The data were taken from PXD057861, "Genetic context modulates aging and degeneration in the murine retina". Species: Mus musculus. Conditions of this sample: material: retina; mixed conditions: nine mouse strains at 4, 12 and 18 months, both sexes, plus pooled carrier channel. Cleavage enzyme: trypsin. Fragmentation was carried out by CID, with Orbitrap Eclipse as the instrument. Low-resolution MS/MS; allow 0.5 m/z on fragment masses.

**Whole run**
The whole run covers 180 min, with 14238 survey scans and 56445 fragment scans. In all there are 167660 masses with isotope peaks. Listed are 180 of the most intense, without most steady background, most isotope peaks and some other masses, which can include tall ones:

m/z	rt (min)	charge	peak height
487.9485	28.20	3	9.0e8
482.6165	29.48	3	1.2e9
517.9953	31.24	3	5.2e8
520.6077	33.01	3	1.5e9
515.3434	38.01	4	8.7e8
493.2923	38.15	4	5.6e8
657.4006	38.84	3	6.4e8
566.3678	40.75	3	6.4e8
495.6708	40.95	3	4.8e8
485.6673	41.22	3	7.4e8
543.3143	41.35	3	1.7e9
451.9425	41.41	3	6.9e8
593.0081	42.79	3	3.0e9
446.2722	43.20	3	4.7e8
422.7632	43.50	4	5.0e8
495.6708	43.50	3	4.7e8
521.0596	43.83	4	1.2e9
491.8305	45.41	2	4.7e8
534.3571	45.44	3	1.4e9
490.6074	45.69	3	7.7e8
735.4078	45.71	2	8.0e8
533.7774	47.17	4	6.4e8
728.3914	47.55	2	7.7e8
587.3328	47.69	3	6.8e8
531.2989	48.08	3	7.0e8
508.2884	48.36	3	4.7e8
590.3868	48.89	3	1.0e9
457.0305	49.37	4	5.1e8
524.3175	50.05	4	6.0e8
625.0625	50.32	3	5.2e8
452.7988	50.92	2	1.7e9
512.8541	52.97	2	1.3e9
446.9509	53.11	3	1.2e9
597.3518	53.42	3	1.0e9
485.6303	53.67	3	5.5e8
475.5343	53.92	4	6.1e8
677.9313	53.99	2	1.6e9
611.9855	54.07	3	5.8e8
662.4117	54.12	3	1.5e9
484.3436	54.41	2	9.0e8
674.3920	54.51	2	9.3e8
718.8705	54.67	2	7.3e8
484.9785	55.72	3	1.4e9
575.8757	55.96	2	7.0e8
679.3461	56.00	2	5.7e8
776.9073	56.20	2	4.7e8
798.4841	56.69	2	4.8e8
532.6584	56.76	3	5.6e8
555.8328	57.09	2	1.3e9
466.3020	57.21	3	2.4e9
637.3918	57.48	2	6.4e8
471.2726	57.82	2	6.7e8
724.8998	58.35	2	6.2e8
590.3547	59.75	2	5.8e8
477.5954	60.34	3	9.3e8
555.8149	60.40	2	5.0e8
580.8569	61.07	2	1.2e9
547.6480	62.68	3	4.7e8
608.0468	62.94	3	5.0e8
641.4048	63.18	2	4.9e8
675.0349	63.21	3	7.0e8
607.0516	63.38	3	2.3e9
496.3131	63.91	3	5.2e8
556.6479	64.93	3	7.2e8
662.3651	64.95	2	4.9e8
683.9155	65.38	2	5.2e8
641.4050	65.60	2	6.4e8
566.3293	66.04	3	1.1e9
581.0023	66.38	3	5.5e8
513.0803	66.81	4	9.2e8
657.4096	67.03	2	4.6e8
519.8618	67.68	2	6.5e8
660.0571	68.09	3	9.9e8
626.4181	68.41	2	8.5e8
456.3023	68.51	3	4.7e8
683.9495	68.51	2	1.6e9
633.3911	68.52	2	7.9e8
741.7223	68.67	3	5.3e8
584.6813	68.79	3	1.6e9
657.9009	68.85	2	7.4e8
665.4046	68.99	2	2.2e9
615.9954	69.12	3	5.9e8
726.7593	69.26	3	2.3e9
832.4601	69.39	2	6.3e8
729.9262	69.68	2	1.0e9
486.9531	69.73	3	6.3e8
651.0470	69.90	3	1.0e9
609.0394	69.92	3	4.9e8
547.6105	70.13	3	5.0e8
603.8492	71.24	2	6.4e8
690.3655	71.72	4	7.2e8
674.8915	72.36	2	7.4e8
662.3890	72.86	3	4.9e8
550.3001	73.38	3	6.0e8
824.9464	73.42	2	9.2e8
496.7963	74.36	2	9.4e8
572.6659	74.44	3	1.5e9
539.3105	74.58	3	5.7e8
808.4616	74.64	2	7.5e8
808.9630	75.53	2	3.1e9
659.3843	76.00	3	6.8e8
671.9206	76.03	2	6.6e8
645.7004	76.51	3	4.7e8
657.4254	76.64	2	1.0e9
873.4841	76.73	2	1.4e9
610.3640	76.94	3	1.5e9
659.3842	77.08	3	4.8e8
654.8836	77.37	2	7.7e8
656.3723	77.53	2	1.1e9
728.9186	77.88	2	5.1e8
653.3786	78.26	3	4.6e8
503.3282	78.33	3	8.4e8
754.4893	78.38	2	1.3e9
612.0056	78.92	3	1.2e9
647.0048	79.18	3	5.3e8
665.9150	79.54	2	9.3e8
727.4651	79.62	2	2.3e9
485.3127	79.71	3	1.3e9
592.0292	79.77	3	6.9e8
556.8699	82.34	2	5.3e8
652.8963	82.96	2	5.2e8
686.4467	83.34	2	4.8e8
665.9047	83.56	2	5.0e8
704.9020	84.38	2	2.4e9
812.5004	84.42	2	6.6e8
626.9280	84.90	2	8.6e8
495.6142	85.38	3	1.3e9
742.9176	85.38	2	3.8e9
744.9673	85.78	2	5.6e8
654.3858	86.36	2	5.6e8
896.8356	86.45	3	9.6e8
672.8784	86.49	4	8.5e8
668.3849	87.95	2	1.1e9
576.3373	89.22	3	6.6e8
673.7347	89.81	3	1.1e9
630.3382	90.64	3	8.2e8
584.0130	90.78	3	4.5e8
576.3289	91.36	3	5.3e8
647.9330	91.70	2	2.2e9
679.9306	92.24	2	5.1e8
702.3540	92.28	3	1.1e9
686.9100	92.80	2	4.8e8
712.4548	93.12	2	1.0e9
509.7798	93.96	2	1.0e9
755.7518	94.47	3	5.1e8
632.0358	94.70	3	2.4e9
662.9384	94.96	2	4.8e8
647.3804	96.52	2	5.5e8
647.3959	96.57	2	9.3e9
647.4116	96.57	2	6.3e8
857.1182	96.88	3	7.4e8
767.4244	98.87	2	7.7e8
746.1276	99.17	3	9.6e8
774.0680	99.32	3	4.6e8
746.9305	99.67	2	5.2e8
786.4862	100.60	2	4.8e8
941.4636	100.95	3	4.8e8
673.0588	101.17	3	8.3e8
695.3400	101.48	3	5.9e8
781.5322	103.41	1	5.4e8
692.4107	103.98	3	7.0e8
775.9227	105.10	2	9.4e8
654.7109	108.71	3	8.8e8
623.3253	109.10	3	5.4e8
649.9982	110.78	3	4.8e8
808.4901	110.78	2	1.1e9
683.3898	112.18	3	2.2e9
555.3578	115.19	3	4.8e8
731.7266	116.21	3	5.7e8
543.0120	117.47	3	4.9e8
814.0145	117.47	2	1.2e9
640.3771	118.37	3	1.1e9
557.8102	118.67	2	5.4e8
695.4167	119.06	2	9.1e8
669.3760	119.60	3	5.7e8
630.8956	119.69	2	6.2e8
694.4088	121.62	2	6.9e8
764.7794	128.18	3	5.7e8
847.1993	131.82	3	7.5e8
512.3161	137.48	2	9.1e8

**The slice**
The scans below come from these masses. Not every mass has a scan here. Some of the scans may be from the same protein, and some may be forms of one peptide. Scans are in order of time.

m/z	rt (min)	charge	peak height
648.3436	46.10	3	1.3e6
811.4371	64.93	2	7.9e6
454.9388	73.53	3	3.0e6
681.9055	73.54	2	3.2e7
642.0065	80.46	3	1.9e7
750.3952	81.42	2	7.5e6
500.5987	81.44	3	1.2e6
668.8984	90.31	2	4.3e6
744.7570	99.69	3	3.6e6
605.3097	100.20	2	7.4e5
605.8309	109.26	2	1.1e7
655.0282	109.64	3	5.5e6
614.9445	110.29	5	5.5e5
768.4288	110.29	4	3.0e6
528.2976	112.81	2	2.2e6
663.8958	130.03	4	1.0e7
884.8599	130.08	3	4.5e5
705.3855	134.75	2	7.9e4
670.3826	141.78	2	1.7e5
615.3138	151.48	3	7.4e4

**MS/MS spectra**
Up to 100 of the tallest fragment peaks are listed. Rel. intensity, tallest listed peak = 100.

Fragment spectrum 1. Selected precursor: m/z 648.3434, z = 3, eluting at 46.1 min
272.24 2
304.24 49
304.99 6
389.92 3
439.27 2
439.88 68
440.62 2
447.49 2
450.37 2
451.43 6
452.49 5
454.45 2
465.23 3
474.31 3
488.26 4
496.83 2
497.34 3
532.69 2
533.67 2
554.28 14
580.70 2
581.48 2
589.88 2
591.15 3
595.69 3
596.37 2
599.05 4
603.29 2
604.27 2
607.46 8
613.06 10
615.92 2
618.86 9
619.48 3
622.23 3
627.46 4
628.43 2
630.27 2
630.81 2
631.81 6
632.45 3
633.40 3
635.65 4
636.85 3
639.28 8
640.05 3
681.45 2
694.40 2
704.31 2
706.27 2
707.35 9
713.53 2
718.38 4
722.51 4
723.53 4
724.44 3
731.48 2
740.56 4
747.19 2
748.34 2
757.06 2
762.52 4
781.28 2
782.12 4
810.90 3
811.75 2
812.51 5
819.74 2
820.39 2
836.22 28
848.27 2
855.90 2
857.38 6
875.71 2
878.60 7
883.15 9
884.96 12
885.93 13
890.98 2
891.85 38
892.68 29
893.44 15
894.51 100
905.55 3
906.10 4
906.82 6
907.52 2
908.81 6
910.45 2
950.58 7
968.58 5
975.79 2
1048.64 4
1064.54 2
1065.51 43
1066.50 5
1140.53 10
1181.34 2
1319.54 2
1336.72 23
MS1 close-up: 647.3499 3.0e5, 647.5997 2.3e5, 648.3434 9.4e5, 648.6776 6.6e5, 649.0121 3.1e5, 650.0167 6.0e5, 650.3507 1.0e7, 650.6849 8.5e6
Peptide call: [TMTpro]-C[Carbamidomethyl]IEENN[Deamidated]GVDK[TMTpro]R
Confidence: 50%
Other contenders: [TMTpro]-C[Carbamidomethyl]LEENN[Deamidated]GVDK[TMTpro]R 50%
Peak annotations, assuming the first:
mz,ion
607.46,y2
304.24,y2^2
722.51,y3
878.60,y5
439.88,y5^2
497.34,y6^2
554.28,y7^2
618.86,y8^2
465.23,b1
707.35,b3
836.22,b4
950.58,b5
1065.51,b6
1336.72,b9
884.96,b10^2
1066.50,b6 13C

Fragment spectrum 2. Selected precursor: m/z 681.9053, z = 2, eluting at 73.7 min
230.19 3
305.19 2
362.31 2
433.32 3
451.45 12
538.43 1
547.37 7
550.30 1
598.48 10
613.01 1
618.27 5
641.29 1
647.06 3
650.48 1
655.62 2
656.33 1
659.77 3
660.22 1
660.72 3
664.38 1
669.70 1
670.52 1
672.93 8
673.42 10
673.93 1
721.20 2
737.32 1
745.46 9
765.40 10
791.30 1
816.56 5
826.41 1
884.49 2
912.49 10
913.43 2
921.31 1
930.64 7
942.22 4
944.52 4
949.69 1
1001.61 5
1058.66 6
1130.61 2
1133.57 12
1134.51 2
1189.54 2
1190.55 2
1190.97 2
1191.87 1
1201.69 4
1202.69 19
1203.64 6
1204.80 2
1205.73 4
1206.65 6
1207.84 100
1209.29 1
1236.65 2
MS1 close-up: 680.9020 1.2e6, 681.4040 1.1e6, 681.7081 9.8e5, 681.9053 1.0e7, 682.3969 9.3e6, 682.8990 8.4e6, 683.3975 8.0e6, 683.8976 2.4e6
Peptide call: [TMTpro]-GANAFFK[TMTpro]
Confidence: 99%
Peak annotations:
mz,ion
451.45,y1
598.48,y2
745.46,y3
816.56,y4
930.64,y5
1001.61,y6
362.31,b1
547.37,b3
618.27,b4
765.40,b5
912.49,b6
884.49,a6
672.93,prec-18^2
913.43,b6 13C

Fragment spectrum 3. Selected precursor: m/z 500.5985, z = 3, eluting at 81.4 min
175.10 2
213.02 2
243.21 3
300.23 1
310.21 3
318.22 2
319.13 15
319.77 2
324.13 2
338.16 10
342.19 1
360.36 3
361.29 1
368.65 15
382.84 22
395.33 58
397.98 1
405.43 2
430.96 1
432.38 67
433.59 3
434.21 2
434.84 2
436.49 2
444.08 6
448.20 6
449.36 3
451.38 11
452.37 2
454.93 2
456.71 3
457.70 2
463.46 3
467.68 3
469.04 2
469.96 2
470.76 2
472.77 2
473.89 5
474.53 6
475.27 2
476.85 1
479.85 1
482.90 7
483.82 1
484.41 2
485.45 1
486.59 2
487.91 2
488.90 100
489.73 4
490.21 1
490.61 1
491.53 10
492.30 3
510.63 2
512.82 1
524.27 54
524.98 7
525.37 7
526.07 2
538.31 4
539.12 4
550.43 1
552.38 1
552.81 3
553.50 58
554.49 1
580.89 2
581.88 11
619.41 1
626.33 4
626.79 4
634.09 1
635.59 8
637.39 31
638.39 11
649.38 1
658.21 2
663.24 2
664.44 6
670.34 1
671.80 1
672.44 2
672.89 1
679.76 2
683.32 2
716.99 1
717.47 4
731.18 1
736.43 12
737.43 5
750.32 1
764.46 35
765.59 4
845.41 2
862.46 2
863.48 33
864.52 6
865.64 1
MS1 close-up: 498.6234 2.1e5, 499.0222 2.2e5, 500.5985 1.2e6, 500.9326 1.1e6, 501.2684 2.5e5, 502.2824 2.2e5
Peptide call: [TMTpro]-GSWEVIEGYR
Confidence: 99%
Peak annotations:
mz,ion
175.10,y1
338.16,y2
395.33,y3
524.27,y4
637.39,y5
319.13,y5^2
736.43,y6
368.65,y6^2
764.46,b4
382.84,b4^2
863.48,b5
432.38,b5^2
488.90,b6^2
553.50,b7^2
581.88,b8^2
638.39,y5 13C
737.43,y6 13C
765.59,b4 13C
864.52,b5 13C

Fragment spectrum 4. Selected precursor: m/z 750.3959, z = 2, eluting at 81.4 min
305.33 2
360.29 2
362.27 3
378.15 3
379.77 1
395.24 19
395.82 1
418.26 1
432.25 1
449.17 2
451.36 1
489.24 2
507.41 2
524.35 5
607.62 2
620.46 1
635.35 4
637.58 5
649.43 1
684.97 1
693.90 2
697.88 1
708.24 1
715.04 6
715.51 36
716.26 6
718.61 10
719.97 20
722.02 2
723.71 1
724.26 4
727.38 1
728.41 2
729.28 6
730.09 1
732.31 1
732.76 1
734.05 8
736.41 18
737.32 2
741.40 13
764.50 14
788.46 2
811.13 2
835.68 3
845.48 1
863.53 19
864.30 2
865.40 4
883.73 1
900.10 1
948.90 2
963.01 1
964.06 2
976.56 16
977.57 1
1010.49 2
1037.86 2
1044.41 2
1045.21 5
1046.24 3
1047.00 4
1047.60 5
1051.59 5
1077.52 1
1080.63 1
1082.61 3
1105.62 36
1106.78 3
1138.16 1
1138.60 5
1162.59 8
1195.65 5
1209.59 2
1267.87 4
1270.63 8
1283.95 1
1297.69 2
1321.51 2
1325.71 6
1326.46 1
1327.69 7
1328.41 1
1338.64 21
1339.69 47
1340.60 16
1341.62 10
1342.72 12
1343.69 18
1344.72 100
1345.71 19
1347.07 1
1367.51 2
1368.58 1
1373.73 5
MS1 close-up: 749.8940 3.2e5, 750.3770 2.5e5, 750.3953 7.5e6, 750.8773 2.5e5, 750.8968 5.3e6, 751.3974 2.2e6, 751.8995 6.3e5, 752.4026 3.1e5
Same neutral mass as scan 3, at another charge and at about the same time. The peaks in common include scan 3's b4, b5, y3, y4 and y6.
Peptide call: [TMTpro]-GSWEVIEGYR
Confidence: 99%
Peak annotations:
mz,ion
395.24,y3
524.35,y4
736.41,y6
865.40,y7
1051.59,y8
1138.60,y9
362.27,b1
449.17,b2
635.35,b3
764.50,b4
863.53,b5
976.56,b6
1105.62,b7
1162.59,b8
1325.71,b9
378.15,y3-17
1297.69,a9
741.40,prec-18^2
737.32,y6 13C
977.57,b6 13C
1106.78,b7 13C

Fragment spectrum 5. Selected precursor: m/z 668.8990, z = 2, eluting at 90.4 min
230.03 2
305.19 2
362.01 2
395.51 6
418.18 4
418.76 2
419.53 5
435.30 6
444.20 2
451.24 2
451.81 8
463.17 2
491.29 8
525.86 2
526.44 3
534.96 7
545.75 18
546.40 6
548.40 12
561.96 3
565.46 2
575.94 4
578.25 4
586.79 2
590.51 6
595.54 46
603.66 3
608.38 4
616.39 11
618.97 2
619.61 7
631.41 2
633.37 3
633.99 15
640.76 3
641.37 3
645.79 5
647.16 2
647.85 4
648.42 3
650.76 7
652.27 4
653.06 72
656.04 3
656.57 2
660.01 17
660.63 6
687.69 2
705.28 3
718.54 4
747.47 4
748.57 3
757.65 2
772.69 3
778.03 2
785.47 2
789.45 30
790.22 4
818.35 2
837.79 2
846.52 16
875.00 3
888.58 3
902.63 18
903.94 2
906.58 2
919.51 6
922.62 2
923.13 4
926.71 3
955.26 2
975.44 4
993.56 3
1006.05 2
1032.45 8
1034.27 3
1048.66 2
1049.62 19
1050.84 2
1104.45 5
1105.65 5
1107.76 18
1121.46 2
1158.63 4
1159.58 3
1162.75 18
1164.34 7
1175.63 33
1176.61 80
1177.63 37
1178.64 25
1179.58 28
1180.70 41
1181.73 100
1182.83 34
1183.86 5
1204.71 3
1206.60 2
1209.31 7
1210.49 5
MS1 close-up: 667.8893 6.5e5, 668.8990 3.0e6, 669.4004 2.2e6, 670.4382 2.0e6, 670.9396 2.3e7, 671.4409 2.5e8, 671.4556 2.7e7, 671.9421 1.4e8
Peptide call: [TMTpro]-GEVQALFLR
Confidence: 99%
Peak annotations:
mz,ion
435.30,y3
548.40,y4
747.47,y6
846.52,y7
491.29,b2
590.51,b3
718.54,b4
789.45,b5
902.63,b6
1049.62,b7
1162.75,b8
660.01,prec-18^2

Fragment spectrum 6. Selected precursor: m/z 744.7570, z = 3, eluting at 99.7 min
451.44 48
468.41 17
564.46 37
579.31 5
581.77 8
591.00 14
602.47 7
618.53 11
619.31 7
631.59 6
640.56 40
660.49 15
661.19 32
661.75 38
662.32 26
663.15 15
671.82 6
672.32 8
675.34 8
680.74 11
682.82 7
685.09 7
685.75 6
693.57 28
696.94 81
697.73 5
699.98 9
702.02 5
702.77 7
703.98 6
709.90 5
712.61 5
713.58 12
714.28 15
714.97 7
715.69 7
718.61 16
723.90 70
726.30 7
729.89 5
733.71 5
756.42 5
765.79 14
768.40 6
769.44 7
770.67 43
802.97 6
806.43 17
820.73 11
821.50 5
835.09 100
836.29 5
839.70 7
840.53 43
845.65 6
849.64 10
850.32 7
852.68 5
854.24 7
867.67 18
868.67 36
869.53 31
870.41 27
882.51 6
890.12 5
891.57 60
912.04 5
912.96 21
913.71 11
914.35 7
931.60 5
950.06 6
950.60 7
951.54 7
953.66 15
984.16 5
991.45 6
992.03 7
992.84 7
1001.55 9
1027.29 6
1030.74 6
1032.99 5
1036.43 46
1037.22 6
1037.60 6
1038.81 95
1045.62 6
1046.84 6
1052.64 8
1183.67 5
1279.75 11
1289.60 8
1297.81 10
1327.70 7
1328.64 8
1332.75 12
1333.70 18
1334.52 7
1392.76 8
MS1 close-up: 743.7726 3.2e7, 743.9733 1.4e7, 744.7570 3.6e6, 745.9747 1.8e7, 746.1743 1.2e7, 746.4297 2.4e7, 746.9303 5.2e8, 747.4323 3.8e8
Peptide call: [TMTpro]-IRDMDSGTVLFEIK[TMTpro]
Confidence: 99%
Peak annotations:
mz,ion
451.44,y1
564.46,y2
693.57,y3
840.53,y4
953.66,y5
1052.64,y6
1297.81,y9
820.73,b4
468.41,b5^2
591.00,b8^2
1279.75,b9
640.56,b9^2
1392.76,b10
696.94,b10^2
770.67,b11^2
835.09,b12^2
891.57,b13^2

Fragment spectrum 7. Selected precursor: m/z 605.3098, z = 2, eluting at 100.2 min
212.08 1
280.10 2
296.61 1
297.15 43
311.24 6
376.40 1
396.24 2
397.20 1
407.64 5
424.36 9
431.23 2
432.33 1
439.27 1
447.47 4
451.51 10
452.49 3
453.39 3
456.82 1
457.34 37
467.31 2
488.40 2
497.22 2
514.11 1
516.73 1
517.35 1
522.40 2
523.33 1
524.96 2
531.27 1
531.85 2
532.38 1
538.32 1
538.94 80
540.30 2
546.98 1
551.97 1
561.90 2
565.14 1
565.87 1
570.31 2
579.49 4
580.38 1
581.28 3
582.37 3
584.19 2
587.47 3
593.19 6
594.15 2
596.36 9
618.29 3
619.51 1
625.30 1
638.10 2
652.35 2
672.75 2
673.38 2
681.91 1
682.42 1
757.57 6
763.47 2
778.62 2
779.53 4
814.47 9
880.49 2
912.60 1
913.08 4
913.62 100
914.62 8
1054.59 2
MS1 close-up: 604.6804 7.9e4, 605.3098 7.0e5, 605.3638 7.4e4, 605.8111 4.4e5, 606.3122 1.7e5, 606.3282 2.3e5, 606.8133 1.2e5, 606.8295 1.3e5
Peptide call: [TMTpro]-AAYFGVYD
Confidence: 95%
Peak annotations:
mz,ion
297.15,y2
453.39,y4
763.47,y6
447.47,b2
757.57,b4
814.47,b5
913.62,b6
596.36,prec-18^2
914.62,b6 13C

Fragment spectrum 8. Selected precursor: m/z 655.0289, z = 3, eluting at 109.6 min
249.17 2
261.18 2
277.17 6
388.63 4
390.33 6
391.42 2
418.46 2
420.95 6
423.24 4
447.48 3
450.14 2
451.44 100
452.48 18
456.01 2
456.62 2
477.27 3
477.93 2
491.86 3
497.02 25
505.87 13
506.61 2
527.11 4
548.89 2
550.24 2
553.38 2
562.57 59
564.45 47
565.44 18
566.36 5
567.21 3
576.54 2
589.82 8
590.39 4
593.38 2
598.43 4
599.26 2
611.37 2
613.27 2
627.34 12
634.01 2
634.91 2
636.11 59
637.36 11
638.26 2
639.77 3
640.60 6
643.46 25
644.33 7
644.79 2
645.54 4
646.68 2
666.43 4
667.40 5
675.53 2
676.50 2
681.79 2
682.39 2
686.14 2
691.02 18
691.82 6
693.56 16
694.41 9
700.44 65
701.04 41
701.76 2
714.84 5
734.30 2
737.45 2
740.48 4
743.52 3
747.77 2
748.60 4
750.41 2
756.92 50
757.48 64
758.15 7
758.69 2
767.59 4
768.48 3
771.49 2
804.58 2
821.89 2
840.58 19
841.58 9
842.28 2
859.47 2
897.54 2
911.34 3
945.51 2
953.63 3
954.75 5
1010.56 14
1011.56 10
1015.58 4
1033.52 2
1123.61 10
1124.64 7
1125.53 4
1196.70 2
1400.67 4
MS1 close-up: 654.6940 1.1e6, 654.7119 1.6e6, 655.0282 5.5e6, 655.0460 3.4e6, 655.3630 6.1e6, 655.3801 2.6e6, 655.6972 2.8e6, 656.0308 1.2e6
Relative to scan 6, this peptide measures about 269.18 Da lighter. Recurring here: scan 6's y1, y2, y3, y4 and y5. Shifted by that mass, divided by the ion's charge: that scan's b9 to 1010.56 (b7 here), b9^2 to 505.87 (b7^2 here), b10 to 1123.61 (b8 here), b10^2 to 562.57 (b8^2 here), b11^2 to 636.11 (b9^2 here).
Peptide call: [TMTpro]-DMDSGTVLFEIK[TMTpro]
Confidence: 99%
Peak annotations:
mz,ion
451.44,y1
564.45,y2
693.56,y3
840.58,y4
420.95,y4^2
953.63,y5
527.11,y6^2
666.43,b3
911.34,b6
1010.56,b7
505.87,b7^2
1123.61,b8
562.57,b8^2
636.11,b9^2
700.44,b10^2
756.92,b11^2
497.02,b7-18^2
553.38,b8-18^2
452.48,y1 13C
565.44,y2 13C
694.41,y3 13C
841.58,y4 13C
1011.56,b7 13C
1124.64,b8 13C

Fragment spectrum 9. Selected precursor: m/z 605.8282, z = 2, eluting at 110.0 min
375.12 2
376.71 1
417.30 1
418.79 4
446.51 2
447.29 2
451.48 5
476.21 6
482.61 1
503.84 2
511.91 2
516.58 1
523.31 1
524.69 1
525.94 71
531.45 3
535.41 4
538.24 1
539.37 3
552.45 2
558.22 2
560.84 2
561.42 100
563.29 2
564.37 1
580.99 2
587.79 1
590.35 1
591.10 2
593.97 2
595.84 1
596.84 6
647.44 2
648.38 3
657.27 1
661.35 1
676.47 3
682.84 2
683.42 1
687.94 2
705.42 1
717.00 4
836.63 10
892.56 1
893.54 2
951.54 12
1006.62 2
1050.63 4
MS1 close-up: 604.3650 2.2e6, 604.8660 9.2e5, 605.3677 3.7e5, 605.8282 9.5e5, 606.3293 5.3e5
Peptide call: [TMTpro]-MVIGMDVAA
Confidence: 90%
Peak annotations:
mz,ion
563.29,y6
676.47,y7
535.41,b2
648.38,b3
836.63,b5
951.54,b6
1050.63,b7
596.84,prec-18^2
564.37,y6 13C

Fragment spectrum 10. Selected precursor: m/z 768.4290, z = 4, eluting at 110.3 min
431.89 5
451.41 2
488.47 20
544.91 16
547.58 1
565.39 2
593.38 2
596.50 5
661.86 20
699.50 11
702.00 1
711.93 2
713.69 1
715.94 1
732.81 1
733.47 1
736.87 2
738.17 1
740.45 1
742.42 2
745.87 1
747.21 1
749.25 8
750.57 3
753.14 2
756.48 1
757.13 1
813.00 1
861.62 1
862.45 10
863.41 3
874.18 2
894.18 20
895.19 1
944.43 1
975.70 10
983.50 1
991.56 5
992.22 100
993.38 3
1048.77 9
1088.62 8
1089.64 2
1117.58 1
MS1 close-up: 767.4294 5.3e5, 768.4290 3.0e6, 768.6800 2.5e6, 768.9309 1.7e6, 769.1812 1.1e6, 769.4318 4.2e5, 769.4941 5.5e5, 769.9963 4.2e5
Peptide call: [TMTpro]-AGNSDLILPVPAFNVINGGSHAGNK[TMTpro]
Confidence: 90%
Peak annotations:
mz,ion
451.41,y1
894.18,y15^2
596.50,y15^3
992.22,y17^2
661.86,y17^3
1048.77,y18^2
699.50,y18^3
749.25,b5
862.45,b6
431.89,b6^2
975.70,b7
1088.62,b8
544.91,b8^2
863.41,b6 13C
1089.64,b8 13C

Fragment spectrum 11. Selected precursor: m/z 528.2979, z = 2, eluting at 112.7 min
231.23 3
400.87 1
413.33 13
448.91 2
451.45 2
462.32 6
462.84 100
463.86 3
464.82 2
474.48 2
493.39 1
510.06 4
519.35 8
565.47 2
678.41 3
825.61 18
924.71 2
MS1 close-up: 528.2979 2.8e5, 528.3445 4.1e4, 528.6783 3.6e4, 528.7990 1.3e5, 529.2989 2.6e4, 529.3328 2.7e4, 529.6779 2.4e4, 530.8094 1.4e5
Peptide call: [TMTpro]-GMGGAFVL
Confidence: 99%
Peak annotations:
mz,ion
231.23,y2
493.39,b2
678.41,b5
825.61,b6
924.71,b7
519.35,prec-18^2

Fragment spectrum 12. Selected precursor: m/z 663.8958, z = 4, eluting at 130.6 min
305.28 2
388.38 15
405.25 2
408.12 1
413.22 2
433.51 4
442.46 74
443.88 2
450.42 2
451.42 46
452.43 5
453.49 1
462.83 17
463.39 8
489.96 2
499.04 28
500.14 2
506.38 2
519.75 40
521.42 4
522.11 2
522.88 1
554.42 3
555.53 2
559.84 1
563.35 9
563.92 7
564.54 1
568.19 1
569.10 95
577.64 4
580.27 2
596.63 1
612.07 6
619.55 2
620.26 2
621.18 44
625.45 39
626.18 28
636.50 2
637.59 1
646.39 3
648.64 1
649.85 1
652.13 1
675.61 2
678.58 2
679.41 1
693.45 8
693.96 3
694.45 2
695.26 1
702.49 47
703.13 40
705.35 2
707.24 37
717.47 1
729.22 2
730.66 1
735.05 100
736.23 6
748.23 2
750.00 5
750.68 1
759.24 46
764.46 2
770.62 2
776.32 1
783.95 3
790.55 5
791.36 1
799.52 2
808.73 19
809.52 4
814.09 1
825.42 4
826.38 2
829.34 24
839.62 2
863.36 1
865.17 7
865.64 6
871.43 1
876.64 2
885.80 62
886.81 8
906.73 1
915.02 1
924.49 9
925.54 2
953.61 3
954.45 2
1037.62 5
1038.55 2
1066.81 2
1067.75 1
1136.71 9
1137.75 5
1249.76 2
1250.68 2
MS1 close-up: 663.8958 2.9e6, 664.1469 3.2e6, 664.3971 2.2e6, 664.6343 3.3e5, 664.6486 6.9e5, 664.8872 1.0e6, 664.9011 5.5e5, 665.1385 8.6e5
Against scan 11, this peptide measures about 1596.97 Da heavier. Shared peaks include scan 11's b5, b6 and b7.
Peptide call: [TMTpro]-GMGGAFVLVLYDEIK[TMTpro]K[TMTpro]
Confidence: 99%
Peak annotations:
mz,ion
451.42,y1
442.46,y2^2
499.04,y3^2
563.35,y4^2
621.18,y5^2
759.24,y7^2
808.73,y8^2
865.17,y9^2
678.58,b5
825.42,b6
924.49,b7
462.83,b7^2
1037.62,b8
519.75,b8^2
1136.71,b9
569.10,b9^2
625.45,b10^2
707.24,b11^2
829.34,b13^2
885.80,b14^2
452.43,y1 13C
679.41,b5 13C
826.38,b6 13C
925.54,b7 13C
1038.55,b8 13C
1137.75,b9 13C

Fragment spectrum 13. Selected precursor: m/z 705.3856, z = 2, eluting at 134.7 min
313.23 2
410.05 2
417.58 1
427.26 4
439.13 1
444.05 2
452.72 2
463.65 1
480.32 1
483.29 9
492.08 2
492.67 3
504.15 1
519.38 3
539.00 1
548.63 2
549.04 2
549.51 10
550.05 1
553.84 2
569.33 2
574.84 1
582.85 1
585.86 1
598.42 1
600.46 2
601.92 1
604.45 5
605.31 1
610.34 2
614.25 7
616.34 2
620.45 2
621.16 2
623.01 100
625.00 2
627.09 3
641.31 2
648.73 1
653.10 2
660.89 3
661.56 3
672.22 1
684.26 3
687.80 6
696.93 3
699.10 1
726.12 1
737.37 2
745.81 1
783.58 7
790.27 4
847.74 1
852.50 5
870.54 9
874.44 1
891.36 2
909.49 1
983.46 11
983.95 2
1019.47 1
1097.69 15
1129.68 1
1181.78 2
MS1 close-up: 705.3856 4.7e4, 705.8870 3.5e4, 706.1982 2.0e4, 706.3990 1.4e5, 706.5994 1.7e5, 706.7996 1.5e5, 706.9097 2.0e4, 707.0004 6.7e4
Peptide call: [TMTpro]-TITYSINFF
Confidence: 99%
Peak annotations:
mz,ion
313.23,y2
427.26,y3
891.36,y7
519.38,b2
620.45,b3
783.58,b4
870.54,b5
983.46,b6
1097.69,b7
852.50,b5-18

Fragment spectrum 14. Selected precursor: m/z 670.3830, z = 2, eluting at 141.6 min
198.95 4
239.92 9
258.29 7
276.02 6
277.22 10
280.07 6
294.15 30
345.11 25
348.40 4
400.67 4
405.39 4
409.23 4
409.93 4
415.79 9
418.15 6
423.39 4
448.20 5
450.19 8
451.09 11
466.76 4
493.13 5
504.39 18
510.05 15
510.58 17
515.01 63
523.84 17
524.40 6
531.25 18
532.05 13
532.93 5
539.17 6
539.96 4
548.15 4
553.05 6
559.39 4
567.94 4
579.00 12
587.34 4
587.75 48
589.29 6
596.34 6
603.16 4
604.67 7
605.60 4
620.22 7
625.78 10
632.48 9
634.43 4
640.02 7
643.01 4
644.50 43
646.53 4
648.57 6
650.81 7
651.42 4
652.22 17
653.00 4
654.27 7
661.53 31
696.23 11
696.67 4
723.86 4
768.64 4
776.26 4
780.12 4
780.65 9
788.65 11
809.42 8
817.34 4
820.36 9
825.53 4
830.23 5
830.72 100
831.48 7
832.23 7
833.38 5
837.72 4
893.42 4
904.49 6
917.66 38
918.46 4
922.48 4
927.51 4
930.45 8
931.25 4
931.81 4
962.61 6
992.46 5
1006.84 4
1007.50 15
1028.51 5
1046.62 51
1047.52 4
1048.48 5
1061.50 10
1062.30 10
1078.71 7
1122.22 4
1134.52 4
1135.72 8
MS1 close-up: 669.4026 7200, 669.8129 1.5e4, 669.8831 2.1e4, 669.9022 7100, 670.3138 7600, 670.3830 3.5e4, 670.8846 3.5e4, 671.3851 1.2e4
Peptide call: [TMTpro]-IILWSEQF
Confidence: 99%
Peak annotations:
mz,ion
294.15,y2
510.05,y4
696.23,y5
809.42,y6
922.48,y7
531.25,b2
644.50,b3
830.72,b4
917.66,b5
1046.62,b6
277.22,y2-17
904.49,y7-18
661.53,prec-18^2
1047.52,b6 13C

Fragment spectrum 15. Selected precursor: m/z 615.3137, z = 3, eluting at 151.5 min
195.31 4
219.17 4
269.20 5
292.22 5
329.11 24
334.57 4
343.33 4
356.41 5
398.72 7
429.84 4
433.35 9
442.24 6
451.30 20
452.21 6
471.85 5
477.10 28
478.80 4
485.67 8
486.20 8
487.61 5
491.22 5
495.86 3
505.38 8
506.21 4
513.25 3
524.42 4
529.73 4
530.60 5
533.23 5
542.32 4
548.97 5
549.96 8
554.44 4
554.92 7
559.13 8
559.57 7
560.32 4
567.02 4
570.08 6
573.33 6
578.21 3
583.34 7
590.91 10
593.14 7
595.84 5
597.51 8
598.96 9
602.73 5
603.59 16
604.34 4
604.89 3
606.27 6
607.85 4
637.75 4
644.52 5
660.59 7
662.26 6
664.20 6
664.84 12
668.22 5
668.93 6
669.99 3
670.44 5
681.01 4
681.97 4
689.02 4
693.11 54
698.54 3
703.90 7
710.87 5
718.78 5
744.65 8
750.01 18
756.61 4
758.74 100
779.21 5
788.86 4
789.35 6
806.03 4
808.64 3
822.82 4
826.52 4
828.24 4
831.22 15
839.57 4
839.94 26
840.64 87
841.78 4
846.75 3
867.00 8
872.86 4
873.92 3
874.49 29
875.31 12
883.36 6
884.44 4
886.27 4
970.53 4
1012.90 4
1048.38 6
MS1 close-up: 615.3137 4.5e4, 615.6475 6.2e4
Peptide call: [TMTpro]-SIYQSSPLFGMYF
Confidence: 90%
Peak annotations:
mz,ion
329.11,y2
874.49,y7
505.38,b2
970.53,b6
485.67,b6^2
590.91,b8^2
664.84,b9^2
693.11,b10^2
758.74,b11^2
839.94,b12^2
831.22,b12-18^2
875.31,y7 13C

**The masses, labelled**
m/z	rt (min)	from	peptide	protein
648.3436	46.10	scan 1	[TMTpro]-C[Carbamidomethyl]IEENN[Deamidated]GVDK[TMTpro]R (I or L uncertain)	Slc1a3 (or a close relative)
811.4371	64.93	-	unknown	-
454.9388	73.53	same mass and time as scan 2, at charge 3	[TMTpro]-GANAFFK[TMTpro]	Slc25a4
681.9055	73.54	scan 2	[TMTpro]-GANAFFK[TMTpro]	Slc25a4
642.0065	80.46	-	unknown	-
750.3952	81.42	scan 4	[TMTpro]-GSWEVIEGYR	Glud1
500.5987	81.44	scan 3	[TMTpro]-GSWEVIEGYR	Glud1
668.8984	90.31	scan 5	[TMTpro]-GEVQALFLR	Pank4
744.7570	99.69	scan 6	[TMTpro]-IRDMDSGTVLFEIK[TMTpro]	Unc119
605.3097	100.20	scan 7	[TMTpro]-AAYFGVYD	Slc25a4
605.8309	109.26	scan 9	[TMTpro]-MVIGMDVAA	Eno2
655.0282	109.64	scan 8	[TMTpro]-DMDSGTVLFEIK[TMTpro]	Unc119
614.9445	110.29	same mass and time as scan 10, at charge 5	[TMTpro]-AGNSDLILPVPAFNVINGGSHAGNK[TMTpro]	Eno2
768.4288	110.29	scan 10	[TMTpro]-AGNSDLILPVPAFNVINGGSHAGNK[TMTpro]	Eno2
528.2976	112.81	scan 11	[TMTpro]-GMGGAFVL	Slc25a4 (or a close relative)
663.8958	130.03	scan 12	[TMTpro]-GMGGAFVLVLYDEIK[TMTpro]K[TMTpro]	Slc25a4 (or a close relative)
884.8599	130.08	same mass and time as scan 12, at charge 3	[TMTpro]-GMGGAFVLVLYDEIK[TMTpro]K[TMTpro]	Slc25a4 (or a close relative)
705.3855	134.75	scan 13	[TMTpro]-TITYSINFF	Pank4
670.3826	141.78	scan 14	[TMTpro]-IILWSEQF	Cab39
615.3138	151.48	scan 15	[TMTpro]-SIYQSSPLFGMYF	Mtarc2

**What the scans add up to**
- Scans 2, 7, 11 and 12: 4 peptides of ADP/ATP translocase 1 (Slc25a4, P48962). These scans cover residues 189-196, 266-272 and 281-296 of its 298 residues. 2 of the peptides could also come from a close relative.
- Scans 5 and 13: 2 peptides of 4'-phosphopantetheine phosphatase (Pank4, Q80YV4). These scans cover residues 335-343 and 346-354 of its 820 residues.
- Scans 6 and 8: 2 peptides of Protein unc-119 homolog A (Unc119, Q9Z2R6). These scans cover residues 93-106 of its 240 residues.
- Scans 9 and 10: 2 peptides of Gamma-enolase (Eno2, P17183). These scans cover residues 138-162 and 240-248 of its 434 residues.